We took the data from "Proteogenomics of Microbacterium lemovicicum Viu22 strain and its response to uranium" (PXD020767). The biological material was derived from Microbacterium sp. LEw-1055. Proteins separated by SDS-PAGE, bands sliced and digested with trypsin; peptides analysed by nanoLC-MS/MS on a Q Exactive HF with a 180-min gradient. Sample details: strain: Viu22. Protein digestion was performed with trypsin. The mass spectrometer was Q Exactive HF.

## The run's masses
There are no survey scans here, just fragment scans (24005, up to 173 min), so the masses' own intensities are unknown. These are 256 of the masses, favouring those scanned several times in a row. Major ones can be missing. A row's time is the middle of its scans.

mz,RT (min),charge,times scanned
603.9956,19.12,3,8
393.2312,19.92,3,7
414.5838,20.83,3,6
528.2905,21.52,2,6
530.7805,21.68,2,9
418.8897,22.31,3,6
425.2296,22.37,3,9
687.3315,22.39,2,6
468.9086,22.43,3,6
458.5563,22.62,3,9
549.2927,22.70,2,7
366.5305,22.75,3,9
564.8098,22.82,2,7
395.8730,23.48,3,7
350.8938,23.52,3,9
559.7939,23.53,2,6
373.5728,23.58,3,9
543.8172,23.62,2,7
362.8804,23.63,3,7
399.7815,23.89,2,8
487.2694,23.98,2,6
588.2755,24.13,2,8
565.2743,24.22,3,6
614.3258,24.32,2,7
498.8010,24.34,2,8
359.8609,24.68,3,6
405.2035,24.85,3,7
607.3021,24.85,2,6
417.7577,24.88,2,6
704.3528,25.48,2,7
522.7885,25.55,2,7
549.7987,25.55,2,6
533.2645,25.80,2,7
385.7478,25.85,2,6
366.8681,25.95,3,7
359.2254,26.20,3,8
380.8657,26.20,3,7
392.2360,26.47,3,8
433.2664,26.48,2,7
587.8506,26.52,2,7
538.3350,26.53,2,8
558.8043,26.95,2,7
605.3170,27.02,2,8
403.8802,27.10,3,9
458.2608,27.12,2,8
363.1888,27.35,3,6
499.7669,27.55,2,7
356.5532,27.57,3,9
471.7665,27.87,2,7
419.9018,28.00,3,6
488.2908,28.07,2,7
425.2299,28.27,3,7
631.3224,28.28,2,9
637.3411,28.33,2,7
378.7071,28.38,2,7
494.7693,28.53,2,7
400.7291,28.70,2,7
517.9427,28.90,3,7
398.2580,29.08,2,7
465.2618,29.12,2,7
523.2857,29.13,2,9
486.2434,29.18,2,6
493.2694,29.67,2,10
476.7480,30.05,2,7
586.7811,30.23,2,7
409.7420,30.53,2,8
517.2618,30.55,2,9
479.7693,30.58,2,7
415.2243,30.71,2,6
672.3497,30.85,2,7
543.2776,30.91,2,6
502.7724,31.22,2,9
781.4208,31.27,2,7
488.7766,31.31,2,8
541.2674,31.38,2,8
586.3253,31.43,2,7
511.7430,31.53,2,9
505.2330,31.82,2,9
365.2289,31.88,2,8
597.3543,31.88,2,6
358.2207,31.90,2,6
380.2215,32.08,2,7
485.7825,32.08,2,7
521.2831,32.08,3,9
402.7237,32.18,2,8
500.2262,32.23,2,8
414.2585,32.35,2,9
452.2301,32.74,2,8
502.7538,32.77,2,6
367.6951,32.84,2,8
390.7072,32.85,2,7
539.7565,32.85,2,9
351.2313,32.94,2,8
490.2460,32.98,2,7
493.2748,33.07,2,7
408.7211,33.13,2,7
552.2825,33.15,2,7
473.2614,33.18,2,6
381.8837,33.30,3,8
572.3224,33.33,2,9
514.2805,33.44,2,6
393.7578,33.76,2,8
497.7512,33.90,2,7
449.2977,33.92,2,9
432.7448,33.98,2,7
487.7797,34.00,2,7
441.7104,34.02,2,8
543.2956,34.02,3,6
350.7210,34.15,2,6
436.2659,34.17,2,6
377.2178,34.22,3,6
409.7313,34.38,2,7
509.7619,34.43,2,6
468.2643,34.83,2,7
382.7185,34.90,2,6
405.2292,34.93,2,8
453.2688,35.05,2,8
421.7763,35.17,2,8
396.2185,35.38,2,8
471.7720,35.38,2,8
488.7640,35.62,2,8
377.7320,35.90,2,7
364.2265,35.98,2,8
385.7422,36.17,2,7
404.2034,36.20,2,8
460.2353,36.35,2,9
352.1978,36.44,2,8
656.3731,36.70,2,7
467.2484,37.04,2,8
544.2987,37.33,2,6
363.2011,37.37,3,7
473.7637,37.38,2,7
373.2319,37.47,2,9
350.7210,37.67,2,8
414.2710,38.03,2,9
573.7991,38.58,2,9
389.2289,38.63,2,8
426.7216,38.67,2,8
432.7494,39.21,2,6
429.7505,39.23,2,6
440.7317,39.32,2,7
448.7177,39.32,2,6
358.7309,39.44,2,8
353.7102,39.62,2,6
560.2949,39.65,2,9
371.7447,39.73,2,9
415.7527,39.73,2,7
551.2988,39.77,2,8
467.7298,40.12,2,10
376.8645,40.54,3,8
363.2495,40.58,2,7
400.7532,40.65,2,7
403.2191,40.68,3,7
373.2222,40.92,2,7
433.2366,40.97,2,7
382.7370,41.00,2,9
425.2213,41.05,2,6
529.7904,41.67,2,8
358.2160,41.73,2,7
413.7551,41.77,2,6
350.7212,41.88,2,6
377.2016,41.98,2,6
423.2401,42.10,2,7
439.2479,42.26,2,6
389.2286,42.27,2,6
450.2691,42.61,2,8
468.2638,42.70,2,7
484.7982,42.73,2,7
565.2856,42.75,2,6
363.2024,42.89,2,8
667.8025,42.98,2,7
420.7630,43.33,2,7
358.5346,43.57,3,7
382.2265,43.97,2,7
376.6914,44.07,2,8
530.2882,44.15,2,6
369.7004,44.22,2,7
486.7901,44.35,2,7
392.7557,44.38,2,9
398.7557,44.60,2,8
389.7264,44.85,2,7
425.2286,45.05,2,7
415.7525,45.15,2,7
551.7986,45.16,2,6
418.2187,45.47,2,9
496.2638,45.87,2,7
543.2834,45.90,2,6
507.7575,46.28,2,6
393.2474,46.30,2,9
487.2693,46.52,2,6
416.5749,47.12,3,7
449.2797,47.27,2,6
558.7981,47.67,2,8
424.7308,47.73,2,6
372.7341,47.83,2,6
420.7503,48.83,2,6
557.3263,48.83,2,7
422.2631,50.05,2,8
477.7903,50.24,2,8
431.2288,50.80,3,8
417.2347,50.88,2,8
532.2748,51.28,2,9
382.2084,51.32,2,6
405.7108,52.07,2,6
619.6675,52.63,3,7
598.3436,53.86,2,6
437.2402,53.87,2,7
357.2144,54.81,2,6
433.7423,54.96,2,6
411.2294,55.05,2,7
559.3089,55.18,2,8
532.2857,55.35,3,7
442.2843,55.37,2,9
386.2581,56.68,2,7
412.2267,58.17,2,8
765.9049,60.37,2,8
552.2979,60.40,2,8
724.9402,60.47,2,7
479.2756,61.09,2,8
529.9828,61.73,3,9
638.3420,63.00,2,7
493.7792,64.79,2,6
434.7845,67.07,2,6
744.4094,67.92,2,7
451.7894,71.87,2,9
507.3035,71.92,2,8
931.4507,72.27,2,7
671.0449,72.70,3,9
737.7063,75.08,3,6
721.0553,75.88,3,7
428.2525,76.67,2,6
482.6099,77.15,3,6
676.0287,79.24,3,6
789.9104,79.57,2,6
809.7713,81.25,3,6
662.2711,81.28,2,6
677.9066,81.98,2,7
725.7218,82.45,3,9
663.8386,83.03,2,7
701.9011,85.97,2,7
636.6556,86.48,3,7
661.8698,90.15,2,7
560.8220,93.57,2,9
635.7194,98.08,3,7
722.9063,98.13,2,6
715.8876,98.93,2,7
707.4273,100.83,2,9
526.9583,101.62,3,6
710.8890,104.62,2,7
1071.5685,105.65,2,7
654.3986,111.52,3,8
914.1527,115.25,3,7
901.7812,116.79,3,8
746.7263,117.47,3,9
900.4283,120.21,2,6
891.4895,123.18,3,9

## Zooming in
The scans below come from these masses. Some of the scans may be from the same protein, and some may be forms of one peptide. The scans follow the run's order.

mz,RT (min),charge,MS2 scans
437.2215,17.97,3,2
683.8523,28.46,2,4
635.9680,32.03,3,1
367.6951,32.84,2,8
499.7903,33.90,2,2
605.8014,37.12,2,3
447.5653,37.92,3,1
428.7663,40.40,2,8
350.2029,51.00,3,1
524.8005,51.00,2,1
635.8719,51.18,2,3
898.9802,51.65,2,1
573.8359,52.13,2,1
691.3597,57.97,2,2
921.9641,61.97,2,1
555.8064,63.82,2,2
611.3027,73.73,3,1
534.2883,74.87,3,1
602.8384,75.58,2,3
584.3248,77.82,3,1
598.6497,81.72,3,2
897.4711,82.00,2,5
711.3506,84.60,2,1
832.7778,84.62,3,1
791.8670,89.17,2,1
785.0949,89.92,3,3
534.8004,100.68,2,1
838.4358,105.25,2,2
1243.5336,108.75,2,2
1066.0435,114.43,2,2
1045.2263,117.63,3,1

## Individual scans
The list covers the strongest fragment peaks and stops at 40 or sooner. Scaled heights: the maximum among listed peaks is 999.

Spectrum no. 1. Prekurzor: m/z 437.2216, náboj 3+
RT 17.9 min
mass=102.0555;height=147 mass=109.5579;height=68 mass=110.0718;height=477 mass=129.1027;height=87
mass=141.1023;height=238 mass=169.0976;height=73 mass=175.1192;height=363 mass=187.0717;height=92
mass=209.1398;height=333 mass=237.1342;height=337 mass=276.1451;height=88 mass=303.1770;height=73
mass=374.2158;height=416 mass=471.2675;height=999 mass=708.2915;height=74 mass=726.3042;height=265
Marked peaks:
y1 175.1192
y3 303.1770
y4 374.2158
y5 471.2675
b2 237.1342
b7 726.3042
b7-H2O 708.2915
a2 209.1398
internal PA-CO 141.1023
internal PA 169.0976
internal GE 187.0717
imm E 102.0555
imm H 110.0718
Best hit: HVSESGEIPAGAR
ID confidence: 99%

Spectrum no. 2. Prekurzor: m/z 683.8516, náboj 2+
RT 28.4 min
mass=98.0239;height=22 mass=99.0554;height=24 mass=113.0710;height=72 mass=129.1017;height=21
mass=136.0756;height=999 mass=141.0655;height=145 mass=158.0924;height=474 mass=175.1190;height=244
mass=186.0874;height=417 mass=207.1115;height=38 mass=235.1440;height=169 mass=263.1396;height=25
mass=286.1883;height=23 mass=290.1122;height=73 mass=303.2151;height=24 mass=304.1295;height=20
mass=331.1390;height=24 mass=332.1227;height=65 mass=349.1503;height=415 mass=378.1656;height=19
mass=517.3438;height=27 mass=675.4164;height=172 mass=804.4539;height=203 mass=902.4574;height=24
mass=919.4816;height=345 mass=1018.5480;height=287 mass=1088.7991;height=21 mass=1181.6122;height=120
Marked peaks:
y1 175.1190
y2 303.2151
y4 517.3438
y6 675.4164
y7 804.4539
y8 919.4816
y9 1018.5480
y10 1181.6122
b2 186.0874
b3 349.1503
y2-NH3 286.1883
y8-NH3 902.4574
b3-H2O 331.1390
b3-NH3 332.1227
a2 158.0924
internal YV-CO 235.1440
internal YV 263.1396
internal YVD 378.1656
imm Y 136.0756
Best hit: NAYVDEGTTLKR
ID confidence: 99%
Source protein: Large ribosomal subunit protein uL22 (rplV, A0A147F585, Microbacterium testaceum)

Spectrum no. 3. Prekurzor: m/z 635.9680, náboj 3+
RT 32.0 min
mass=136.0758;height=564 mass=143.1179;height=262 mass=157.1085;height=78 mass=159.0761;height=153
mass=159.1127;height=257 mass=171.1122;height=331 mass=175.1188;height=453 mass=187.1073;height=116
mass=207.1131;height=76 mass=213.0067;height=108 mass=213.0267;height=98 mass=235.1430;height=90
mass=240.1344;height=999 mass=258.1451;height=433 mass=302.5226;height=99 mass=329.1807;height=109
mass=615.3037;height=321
Marked peaks:
y1 175.1188
y3++ 207.1131
y5 615.3037
b2 159.0761
b3 258.1451
b4 329.1807
y1-H2O 157.1085
b3-H2O 240.1344
internal VA-CO 143.1179
internal SV-CO 159.1127
internal VA 171.1122
internal SV 187.1073
imm Y 136.0758
Best hit: ASVAVYADQDRDAMHTR
ID confidence: 90%

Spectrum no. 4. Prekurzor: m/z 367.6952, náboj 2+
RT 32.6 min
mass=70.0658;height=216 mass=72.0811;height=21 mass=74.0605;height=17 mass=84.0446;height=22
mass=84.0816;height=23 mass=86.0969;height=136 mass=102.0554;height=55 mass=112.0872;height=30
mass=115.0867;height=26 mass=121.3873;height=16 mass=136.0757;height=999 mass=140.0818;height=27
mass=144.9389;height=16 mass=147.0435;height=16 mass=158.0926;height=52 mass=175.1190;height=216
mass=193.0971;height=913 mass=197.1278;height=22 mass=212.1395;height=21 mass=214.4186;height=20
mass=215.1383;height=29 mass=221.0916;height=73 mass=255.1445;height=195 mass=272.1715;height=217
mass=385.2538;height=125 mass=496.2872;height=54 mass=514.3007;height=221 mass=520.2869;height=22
Marked peaks: -
Best hit: no reliable match

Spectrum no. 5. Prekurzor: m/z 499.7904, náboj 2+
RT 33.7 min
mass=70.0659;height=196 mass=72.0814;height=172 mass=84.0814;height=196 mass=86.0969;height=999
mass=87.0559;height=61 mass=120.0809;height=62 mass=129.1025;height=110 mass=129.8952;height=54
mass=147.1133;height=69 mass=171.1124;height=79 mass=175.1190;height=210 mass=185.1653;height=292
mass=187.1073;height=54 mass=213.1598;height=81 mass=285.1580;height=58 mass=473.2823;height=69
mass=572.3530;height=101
Marked peaks:
y1 175.1190
y4 473.2823
y5 572.3530
b2 171.1124
b3 285.1580
imm V 72.0814
imm L/I 86.0969
imm N 87.0559
Best hit: LGNAAVGQLR
ID confidence: 99%

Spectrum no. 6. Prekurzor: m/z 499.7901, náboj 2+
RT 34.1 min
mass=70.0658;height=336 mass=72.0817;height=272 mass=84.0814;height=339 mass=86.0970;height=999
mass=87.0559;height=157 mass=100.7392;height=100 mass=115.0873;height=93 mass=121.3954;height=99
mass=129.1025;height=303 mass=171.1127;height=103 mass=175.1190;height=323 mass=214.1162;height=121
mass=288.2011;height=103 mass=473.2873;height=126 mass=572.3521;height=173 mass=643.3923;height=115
Same precursor as scan 5 and at about the same time. Shared peaks include scan 5's b2, y1, y4 and y5.
Marked peaks:
y1 175.1190
y2 288.2011
y4 473.2873
y5 572.3521
y6 643.3923
b2 171.1127
imm V 72.0817
imm L/I 86.0970
imm N 87.0559
Best hit: LGNAAVGQLR
ID confidence: 99%

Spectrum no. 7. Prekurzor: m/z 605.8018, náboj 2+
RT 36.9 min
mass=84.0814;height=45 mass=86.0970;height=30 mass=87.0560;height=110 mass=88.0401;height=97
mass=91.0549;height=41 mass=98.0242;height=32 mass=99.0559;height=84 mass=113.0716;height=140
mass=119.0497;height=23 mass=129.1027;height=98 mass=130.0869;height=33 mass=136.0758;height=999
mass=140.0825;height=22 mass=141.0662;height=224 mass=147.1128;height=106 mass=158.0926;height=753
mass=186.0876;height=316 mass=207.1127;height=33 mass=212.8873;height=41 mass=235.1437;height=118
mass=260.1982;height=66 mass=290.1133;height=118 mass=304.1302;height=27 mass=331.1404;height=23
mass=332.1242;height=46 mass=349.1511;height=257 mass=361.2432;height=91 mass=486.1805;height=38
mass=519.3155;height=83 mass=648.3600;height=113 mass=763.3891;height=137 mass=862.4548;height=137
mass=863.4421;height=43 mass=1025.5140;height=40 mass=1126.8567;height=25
Relative to scan 2, the neutral mass is about 156.10 Da lighter. Shared peaks include that scan's b2 and b3. Moved by the same mass: scan 2's y2 to 147.1128 (y1 here), y4 to 361.2432 (y3 here), y6 to 519.3155 (y5 here), y7 to 648.3600 (y6 here), y8 to 763.3891 (y7 here).
Marked peaks:
y1 147.1128
y2 260.1982
y3 361.2432
y5 519.3155
y6 648.3600
y7 763.3891
y8 862.4548
y9 1025.5140
b2 186.0876
b3 349.1511
y1-H2O 129.1027
y1-NH3 130.0869
b3-H2O 331.1404
b3-NH3 332.1242
a1 87.0560
a2 158.0926
imm K-NH3 84.0814
imm L/I 86.0970
imm D 88.0401
imm Y 136.0758
Best hit: NAYVDEGTTLK
ID confidence: 99%
Source protein: Large ribosomal subunit protein uL22 (rplV, A0A147F585, Microbacterium testaceum)

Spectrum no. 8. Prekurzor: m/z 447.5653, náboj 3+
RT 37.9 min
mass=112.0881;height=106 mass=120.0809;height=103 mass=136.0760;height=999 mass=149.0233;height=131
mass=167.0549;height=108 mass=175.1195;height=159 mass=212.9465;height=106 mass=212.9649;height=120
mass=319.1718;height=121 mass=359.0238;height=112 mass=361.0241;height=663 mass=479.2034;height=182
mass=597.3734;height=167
Marked peaks:
y1 175.1195
y3 319.1718
y4 479.2034
b5 597.3734
imm R-NH3 112.0881
imm Y 136.0760
Best hit: RLVIDTYC[+57.0215]GSR as its M+1 isotope
ID confidence: 90%

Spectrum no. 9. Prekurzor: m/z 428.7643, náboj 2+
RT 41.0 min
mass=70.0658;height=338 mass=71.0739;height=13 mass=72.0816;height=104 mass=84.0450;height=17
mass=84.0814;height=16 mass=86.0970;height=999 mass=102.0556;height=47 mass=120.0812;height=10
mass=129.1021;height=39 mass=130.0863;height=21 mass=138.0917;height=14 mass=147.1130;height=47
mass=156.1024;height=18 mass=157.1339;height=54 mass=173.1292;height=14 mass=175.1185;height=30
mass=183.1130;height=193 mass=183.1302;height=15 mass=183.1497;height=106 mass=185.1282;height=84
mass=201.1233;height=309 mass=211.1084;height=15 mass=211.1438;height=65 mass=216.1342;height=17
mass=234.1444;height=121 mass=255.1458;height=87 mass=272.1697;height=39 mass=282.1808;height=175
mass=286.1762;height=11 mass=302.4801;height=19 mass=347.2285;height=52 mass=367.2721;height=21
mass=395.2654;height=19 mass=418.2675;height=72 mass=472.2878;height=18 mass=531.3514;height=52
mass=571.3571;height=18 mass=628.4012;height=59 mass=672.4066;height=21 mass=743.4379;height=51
Marked peaks:
y1 147.1130
y2 234.1444
y3 347.2285
y4 418.2675
y5 531.3514
y6 628.4012
y1-H2O 129.1021
y1-NH3 130.0863
y2-H2O 216.1342
b2-H2O 211.1084
a1 102.0556
a2 201.1233
internal LA-CO 157.1339
internal PL-CO 183.1497
internal LA 185.1282
internal PL 211.1438
internal PLA 282.1808
internal PLAI 395.2654
imm P 70.0658
imm V 72.0816
imm E-H2O 84.0450
imm K-NH3 84.0814
imm L/I 86.0970
Best hit: EVPLAISK
ID confidence: 90%
Also possible: LAPIMRR (confidence 5%)
Source protein: Small ribosomal subunit protein uS5 (rpsE, A0A147EWL0, Microbacterium testaceum)

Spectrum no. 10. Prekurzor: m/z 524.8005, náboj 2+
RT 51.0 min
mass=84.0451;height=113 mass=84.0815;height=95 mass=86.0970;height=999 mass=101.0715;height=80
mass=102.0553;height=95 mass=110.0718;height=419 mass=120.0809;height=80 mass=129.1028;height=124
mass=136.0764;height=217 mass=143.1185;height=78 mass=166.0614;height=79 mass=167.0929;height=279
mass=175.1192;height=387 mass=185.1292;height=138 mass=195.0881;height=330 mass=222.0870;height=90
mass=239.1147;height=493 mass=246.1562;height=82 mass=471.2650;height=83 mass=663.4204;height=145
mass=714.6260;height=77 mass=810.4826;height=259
Marked peaks:
y1 175.1192
y5 663.4204
y6 810.4826
b2 239.1147
imm L/I 86.0970
imm H 110.0718
imm F 120.0809
imm Y 136.0764
Best hit: THFIYLVR
ID confidence: 90%

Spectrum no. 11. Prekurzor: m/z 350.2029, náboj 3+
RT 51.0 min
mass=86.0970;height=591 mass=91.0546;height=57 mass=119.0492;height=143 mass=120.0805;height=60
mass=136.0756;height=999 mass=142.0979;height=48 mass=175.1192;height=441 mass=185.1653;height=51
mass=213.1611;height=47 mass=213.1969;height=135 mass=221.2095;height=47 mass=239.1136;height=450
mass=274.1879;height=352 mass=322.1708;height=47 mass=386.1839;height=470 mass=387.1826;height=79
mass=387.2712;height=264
Marked peaks:
y1 175.1192
y2 274.1879
y3 387.2712
b2 239.1136
b3 386.1839
internal LV-CO 185.1653
internal LV 213.1611
imm L/I 86.0970
imm F 120.0805
imm Y 136.0756
Best hit: THFIYLVR
ID confidence: 99%

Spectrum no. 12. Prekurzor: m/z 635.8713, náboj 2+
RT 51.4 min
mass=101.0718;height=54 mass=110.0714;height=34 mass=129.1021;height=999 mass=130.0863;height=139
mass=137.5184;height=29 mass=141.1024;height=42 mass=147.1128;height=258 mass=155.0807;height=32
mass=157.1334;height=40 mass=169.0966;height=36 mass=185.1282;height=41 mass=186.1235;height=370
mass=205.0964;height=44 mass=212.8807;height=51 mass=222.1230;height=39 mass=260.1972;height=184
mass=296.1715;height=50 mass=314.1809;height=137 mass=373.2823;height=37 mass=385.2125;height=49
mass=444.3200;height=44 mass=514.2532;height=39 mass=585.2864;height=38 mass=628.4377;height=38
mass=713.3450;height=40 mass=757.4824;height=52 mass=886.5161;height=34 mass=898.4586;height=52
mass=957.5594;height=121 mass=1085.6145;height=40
Marked peaks:
y1 147.1128
y2 260.1972
y3 373.2823
y4 444.3200
y6 628.4377
y7 757.4824
y8 886.5161
y9 957.5594
y10 1085.6145
b2 186.1235
b3 314.1809
b4 385.2125
b5 514.2532
b9 898.4586
y1-H2O 129.1021
y1-NH3 130.0863
b2-NH3 169.0966
b3-H2O 296.1715
internal AL-CO 157.1334
internal AL 185.1282
imm Q 101.0718
Best hit: GKQAEEALAILK
ID confidence: 99%
Source protein: Large ribosomal subunit protein uL22 (rplV, A0A147F585, Microbacterium testaceum)

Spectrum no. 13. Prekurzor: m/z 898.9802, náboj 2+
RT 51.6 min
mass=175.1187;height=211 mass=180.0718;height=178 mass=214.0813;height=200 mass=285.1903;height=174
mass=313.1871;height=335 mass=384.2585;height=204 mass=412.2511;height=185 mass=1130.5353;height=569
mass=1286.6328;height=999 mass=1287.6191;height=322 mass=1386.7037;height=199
Marked peaks:
y1 175.1187
y10 1130.5353
y12 1286.6328
b5 412.2511
b15 1386.7037
a5 384.2585
internal AAGL 313.1871
Best hit: VAAGLVGVTEETTTGVHR
ID confidence: 90%

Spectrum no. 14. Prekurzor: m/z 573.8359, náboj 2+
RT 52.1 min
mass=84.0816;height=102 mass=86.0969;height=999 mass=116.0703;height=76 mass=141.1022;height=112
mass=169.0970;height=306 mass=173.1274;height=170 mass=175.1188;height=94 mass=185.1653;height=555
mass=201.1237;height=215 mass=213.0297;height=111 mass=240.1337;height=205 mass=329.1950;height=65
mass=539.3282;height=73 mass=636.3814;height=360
Marked peaks:
y1 175.1188
y3 329.1950
y5 539.3282
y6 636.3814
b2 201.1237
a2 173.1274
internal AP-CO 141.1022
internal AP 169.0970
internal APA 240.1337
imm L/I 86.0969
Best hit: SIAPAAPPIPGR
ID confidence: 90%

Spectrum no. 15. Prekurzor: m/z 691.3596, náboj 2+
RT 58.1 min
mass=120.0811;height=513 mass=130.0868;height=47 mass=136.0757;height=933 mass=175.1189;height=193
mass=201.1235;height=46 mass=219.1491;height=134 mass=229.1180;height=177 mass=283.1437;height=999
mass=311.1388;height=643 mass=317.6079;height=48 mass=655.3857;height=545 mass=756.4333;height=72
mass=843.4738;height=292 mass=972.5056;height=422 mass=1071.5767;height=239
Marked peaks:
y1 175.1189
y7 655.3857
y8 756.4333
y9 843.4738
y10 972.5056
y11 1071.5767
b2 311.1388
a2 283.1437
internal VE-CO 201.1235
internal VE 229.1180
imm F 120.0811
imm Y 136.0757
Best hit: YFVESTPGIAAAR
ID confidence: 99%

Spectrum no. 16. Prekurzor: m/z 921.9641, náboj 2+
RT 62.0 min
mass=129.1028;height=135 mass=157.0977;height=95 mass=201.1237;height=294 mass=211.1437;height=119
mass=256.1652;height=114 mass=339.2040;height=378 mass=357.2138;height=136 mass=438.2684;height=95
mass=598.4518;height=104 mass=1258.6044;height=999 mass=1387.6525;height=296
Marked peaks:
y12 1258.6044
y13 1387.6525
b2 157.0977
b3 256.1652
b4 357.2138
b4-H2O 339.2040
b5-H2O 438.2684
a2 129.1028
internal VT 201.1237
Best hit: GVVTVEPSADELSQAANR
ID confidence: 90%

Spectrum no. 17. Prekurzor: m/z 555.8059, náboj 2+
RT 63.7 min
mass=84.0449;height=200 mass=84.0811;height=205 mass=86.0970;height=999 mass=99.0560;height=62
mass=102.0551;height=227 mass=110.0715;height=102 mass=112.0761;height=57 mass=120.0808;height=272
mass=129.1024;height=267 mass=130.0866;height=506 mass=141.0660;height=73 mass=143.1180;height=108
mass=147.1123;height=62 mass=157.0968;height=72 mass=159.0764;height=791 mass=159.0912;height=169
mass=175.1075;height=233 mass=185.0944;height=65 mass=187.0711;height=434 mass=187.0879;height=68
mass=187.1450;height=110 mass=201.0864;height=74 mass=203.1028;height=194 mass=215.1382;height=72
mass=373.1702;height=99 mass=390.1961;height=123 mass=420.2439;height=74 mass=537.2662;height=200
Marked peaks:
y1 147.1123
y4 420.2439
b2 203.1028
y1-H2O 129.1024
y1-NH3 130.0866
b2-H2O 185.0944
a2 175.1075
internal TI-CO 187.1450
internal TI 215.1382
imm K-NH3 84.0811
imm L/I 86.0970
imm F 120.0808
Best hit: TTIDFITATK
ID confidence: 90%

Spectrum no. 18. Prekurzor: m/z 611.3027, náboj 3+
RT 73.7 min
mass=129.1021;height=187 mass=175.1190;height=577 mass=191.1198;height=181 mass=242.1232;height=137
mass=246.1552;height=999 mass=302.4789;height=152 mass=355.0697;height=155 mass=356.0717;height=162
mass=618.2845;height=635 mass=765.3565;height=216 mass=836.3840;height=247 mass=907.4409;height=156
Marked peaks:
y1 175.1190
y2 246.1552
y6 618.2845
y7 765.3565
y8 836.3840
y9 907.4409
Best hit: QAALQANDLAAFGEADAR
ID confidence: 90%

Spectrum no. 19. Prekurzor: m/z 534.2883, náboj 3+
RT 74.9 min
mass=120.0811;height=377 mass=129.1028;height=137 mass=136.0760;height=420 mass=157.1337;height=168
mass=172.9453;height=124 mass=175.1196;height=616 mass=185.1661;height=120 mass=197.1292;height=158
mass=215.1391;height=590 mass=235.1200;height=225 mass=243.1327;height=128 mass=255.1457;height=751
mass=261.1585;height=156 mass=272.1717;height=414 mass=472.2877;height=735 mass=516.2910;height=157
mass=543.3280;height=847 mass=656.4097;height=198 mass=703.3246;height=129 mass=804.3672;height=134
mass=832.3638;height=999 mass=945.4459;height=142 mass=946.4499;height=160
Marked peaks:
y1 175.1196
y2 272.1717
y4 472.2877
y5 543.3280
y6 656.4097
b7 703.3246
b8 832.3638
b9 945.4459
y2-NH3 255.1457
a8 804.3672
internal VP 197.1292
internal EL-CO 215.1391
internal EL 243.1327
b9 M+1 946.4499
Best hit: GRDMTAAELLATVPR
ID confidence: 99%

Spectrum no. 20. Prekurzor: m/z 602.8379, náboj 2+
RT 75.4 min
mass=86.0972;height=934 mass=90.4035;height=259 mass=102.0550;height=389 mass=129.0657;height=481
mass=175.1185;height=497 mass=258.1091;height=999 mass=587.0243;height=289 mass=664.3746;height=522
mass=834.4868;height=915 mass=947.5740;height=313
Marked peaks:
y1 175.1185
y6 664.3746
y8 834.4868
y9 947.5740
b2 129.0657
b3 258.1091
imm L/I 86.0972
imm E 102.0550
Best hit: AGELGLGGLYVR
ID confidence: 90%

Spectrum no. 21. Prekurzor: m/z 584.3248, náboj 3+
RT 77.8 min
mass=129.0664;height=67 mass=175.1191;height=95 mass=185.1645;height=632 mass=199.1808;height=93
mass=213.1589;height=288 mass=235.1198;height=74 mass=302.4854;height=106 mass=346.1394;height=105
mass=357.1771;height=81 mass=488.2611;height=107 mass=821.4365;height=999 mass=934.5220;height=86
Marked peaks:
y1 175.1191
y5 488.2611
y8 821.4365
y9 934.5220
b2 213.1589
a2 185.1645
internal GA 129.0664
internal PH 235.1198
internal IGAD 357.1771
Best hit: VLIGADTFLPHVNGAAR
ID confidence: 90%
Source protein: D-inositol 3-phosphate glycosyltransferase (RSA3_09430, A0A147F776, Microbacterium testaceum)

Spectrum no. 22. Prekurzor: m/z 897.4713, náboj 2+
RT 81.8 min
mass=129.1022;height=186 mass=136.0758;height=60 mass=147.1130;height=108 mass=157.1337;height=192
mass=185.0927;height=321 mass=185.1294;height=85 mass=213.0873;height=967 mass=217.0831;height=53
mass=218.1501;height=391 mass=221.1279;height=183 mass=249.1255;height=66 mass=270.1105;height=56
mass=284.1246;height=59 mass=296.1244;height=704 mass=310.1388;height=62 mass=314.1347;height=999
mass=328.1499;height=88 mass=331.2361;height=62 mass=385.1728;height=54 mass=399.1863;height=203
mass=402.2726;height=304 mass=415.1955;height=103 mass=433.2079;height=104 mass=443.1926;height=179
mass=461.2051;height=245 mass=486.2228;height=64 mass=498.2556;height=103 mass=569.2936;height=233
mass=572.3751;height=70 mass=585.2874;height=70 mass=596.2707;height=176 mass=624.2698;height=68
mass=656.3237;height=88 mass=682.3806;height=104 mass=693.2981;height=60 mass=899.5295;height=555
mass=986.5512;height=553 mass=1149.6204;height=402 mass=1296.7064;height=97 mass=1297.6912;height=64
Marked peaks:
y1 147.1130
y2 218.1501
y3 331.2361
y4 402.2726
y6 572.3751
y9 899.5295
y10 986.5512
y11 1149.6204
y12 1296.7064
b2 185.1294
b5 498.2556
y1-H2O 129.1022
a2 157.1337
internal APD 284.1246
internal PDT-H2O 296.1244
internal PTE-H2O 310.1388
internal PDT 314.1347
internal PTE 328.1499
internal APDT 385.1728
internal PTEA 399.1863
internal PDTF 461.2051
internal PTEAVA 569.2936
internal PDTFY 624.2698
imm Y 136.0758
Best hit: IAPDTFYSPTEAVAIAK
ID confidence: 99%

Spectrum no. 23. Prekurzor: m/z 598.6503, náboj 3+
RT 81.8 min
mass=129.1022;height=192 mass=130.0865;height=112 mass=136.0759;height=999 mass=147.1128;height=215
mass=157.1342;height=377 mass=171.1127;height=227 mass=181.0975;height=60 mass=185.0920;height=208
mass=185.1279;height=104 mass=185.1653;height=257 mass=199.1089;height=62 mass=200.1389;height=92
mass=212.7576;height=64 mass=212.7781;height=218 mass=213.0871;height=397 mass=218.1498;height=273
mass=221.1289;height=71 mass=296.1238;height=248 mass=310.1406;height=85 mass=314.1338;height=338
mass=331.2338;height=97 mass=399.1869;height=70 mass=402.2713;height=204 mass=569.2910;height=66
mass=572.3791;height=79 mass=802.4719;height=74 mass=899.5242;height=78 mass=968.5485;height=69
Same neutral mass as scan 22, in a different charge state and at about the same time. Shared peaks include that scan's b2, y1, y2, y3, y4, y6 and y9.
Marked peaks:
y1 147.1128
y2 218.1498
y3 331.2338
y4 402.2713
y6 572.3791
y8 802.4719
y9 899.5242
b2 185.1279
y1-H2O 129.1022
y1-NH3 130.0865
y2-H2O 200.1389
y10-H2O 968.5485
a2 157.1342
internal AV 171.1127
internal PT-H2O 181.0975
internal SP 185.0920
internal PT 199.1089
internal PD 213.0871
internal PDT-H2O 296.1238
internal PDT 314.1338
internal PTEA 399.1869
internal PTEAVA 569.2910
imm Y 136.0759
Best hit: IAPDTFYSPTEAVAIAK
ID confidence: 70%
Also possible: VAPDTFYTPTEAVALAK (confidence 30%)

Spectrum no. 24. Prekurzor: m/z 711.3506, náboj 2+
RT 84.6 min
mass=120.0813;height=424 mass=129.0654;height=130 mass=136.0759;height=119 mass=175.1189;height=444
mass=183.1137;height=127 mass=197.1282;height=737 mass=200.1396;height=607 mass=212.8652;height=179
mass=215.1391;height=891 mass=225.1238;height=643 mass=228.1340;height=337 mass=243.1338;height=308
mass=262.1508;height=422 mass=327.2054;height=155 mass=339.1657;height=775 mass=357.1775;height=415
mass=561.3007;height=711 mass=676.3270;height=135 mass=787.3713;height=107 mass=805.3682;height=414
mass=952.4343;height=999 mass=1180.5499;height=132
Marked peaks:
y1 175.1189
y2 262.1508
y5 561.3007
y6 676.3270
y7 805.3682
y8 952.4343
b2 243.1338
b3 357.1775
b2-H2O 225.1238
b3-H2O 339.1657
a2 215.1391
internal IN-CO 200.1396
internal IN 228.1340
imm F 120.0813
Best hit: EINIFEDGLESR
ID confidence: 99%

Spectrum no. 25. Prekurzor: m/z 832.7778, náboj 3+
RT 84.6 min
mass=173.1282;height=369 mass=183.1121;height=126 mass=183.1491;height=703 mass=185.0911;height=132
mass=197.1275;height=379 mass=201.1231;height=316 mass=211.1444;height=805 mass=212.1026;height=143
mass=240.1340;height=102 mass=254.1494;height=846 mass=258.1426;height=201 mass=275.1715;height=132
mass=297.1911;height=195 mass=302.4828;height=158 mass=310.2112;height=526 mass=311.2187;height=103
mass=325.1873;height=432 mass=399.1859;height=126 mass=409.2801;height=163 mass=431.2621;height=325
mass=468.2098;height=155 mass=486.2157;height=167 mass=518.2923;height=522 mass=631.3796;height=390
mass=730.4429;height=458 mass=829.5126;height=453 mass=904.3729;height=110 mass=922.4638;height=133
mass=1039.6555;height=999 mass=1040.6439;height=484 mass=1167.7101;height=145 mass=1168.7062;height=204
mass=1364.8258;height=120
Marked peaks:
y2 275.1715
y4 431.2621
y5 518.2923
y6 631.3796
y7 730.4429
y8 829.5126
y10 1039.6555
y12 1167.7101
b2 201.1231
y2-NH3 258.1426
b2-H2O 183.1121
a2 173.1282
internal PL-CO 183.1491
internal SP 185.0911
internal PV 197.1275
internal PL 211.1444
internal PVG 254.1494
internal PLV 310.2112
internal APVG 325.1873
internal PTEA 399.1859
internal PLVV 409.2801
internal PTEAS 486.2157
y12 M+1 1168.7062
Best hit: VTSDSSPTEASAPVGAPLVVISGVQK
ID confidence: 90%

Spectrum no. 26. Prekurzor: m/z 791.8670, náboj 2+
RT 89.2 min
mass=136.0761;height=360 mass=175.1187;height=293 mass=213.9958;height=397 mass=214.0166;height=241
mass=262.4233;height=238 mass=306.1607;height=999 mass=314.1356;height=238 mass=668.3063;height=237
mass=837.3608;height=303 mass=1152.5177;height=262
Marked peaks:
y1 175.1187
y2 306.1607
y7 837.3608
y10 1152.5177
internal PTD 314.1356
imm Y 136.0761
Best hit: YGLPTDVDMVADMR
ID confidence: 90%

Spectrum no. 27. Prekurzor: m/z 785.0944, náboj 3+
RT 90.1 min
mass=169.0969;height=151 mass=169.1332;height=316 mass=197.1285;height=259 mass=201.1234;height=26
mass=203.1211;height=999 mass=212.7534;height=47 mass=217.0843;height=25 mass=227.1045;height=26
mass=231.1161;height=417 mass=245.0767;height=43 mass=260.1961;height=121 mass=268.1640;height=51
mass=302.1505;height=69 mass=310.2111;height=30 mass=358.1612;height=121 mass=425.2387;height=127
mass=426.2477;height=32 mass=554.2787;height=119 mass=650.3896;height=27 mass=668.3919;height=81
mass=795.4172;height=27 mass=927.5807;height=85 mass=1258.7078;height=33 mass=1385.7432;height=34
Marked peaks:
y2 260.1961
y8 927.5807
y12 1385.7432
b2 231.1161
b3 302.1505
a2 203.1211
internal AP 169.0969
internal PV-CO 169.1332
internal PV 197.1285
internal TV 201.1234
internal DE 245.0767
internal VAP 268.1640
internal PVL 310.2111
internal LDE 358.1612
internal PVLD 425.2387
internal PVLDE 554.2787
internal PEKITV 668.3919
Best hit: MVAPVLDEIQSENPEKITVLK
ID confidence: 90%

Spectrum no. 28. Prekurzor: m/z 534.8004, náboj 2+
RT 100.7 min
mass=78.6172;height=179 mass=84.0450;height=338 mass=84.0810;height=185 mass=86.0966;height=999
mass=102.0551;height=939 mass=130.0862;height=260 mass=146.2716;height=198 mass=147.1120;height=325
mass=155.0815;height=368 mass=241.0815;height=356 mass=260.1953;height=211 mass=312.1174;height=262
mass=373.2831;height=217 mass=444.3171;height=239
Relative to scan 12, the neutral mass is about 202.14 Da lighter. The peaks in common include scan 12's y1, y2, y3 and y4. Moved by the same mass: that scan's b5 to 312.1174 (b3 here).
Marked peaks:
y1 147.1120
y2 260.1953
y3 373.2831
y4 444.3171
b3 312.1174
y1-NH3 130.0862
a1 84.0450
a2 155.0815
imm K-NH3 84.0810
imm L/I 86.0966
imm E 102.0551
Best hit: [-17.0265]-QAEEALAILK
ID confidence: 99%
Source protein: Large ribosomal subunit protein uL22 (rplV, A0A147F585, Microbacterium testaceum)

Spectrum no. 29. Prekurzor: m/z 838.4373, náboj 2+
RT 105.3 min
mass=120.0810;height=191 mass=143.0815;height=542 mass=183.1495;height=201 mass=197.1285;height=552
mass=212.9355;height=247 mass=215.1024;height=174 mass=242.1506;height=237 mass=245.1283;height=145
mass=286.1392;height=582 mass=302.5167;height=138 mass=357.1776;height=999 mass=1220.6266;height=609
Marked peaks:
y11 1220.6266
b2 143.0815
b3 242.1506
b4 357.1776
internal VP 197.1285
internal VD 215.1024
internal AVD 286.1392
imm F 120.0810
Best hit: AAVDVPILANMTEFGK
ID confidence: 90%
Source protein: Methylisocitrate lyase (NS220_12160, A0A147EVG9, Microbacterium testaceum)

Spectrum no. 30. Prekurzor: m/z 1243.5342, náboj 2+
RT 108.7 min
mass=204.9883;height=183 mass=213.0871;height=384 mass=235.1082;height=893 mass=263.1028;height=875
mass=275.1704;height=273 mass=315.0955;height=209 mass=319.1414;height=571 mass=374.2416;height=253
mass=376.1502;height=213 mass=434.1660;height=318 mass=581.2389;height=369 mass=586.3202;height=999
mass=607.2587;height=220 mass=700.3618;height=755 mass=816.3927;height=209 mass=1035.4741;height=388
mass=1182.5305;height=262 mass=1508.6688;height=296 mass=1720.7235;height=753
Marked peaks:
y2 275.1704
y3 374.2416
y5 586.3202
y6 700.3618
y9 1035.4741
y10 1182.5305
y12 1508.6688
b2 263.1028
b4 434.1660
b5 581.2389
a2 235.1082
internal PD 213.0871
internal FGN 319.1414
internal PDY 376.1502
Best hit: DFGNFANPDYYFGYDNPDVQK
ID confidence: 99%

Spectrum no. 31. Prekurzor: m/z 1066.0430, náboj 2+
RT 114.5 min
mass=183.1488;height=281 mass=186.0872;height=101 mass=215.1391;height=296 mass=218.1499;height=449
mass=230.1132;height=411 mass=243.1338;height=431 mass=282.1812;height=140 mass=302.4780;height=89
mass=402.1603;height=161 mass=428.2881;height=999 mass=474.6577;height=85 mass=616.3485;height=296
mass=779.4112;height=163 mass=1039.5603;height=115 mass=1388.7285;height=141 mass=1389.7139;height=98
Marked peaks:
y2 218.1499
y4 428.2881
y6 616.3485
y7 779.4112
y9 1039.5603
y12 1388.7285
b2 243.1338
a2 215.1391
internal QG 186.0872
internal TQ 230.1132
internal PIA 282.1812
internal TQGD 402.1603
Best hit: LETQGDVYSVFLYGMPIAK
ID confidence: 90%

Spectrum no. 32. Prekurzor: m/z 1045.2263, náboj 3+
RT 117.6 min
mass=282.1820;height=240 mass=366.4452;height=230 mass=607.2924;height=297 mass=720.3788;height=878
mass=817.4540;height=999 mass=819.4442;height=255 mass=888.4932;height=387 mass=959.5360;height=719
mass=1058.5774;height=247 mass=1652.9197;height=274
Marked peaks:
y8 817.4540
y9 888.4932
y10 959.5360
y11 1058.5774
y17 1652.9197
b6 607.2924
b7 720.3788
b8 819.4442
internal PAI 282.1820
Best hit: NHANVAIVVSPESYPAIIEAVAAGGTSLVQR
ID confidence: 90%

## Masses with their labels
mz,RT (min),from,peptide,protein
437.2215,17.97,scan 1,HVSESGEIPAGAR,-
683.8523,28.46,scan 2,NAYVDEGTTLKR,rplV
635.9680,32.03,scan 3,ASVAVYADQDRDAMHTR,-
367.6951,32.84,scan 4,unknown,-
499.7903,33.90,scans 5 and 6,LGNAAVGQLR,-
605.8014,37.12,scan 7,NAYVDEGTTLK,rplV
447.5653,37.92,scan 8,RLVIDTYC[+57.0215]GSR as its M+1 isotope,-
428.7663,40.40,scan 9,EVPLAISK,rpsE
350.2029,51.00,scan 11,THFIYLVR,-
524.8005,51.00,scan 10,THFIYLVR,-
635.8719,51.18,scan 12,GKQAEEALAILK,rplV
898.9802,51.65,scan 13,VAAGLVGVTEETTTGVHR,-
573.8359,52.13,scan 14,SIAPAAPPIPGR,-
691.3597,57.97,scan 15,YFVESTPGIAAAR,-
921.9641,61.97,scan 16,GVVTVEPSADELSQAANR,-
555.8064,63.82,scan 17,TTIDFITATK,-
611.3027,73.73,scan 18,QAALQANDLAAFGEADAR,-
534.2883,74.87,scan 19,GRDMTAAELLATVPR,-
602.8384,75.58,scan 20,AGELGLGGLYVR,-
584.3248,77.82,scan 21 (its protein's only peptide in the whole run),VLIGADTFLPHVNGAAR,D-inositol 3-phosphate glycosyltransferase (A0A147F776) (rests on one peptide)
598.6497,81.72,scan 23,IAPDTFYSPTEAVAIAK (uncertain),-
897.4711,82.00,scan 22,IAPDTFYSPTEAVAIAK,-
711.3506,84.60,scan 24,EINIFEDGLESR,-
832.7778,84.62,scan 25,VTSDSSPTEASAPVGAPLVVISGVQK,-
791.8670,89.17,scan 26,YGLPTDVDMVADMR,-
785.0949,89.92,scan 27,MVAPVLDEIQSENPEKITVLK,-
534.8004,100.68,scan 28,[-17.0265]-QAEEALAILK,rplV
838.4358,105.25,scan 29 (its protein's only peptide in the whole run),AAVDVPILANMTEFGK,Methylisocitrate lyase (A0A147EVG9) (rests on one peptide)
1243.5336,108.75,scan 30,DFGNFANPDYYFGYDNPDVQK,-
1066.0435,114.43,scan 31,LETQGDVYSVFLYGMPIAK,-
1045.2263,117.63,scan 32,NHANVAIVVSPESYPAIIEAVAAGGTSLVQR,-

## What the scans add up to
- Scans 2, 7, 12 and 28: 4 peptides of Large ribosomal subunit protein uL22 (rplV, A0A147F585, Microbacterium testaceum). These scans cover residues 27-38 and 79-90 of its 132 residues.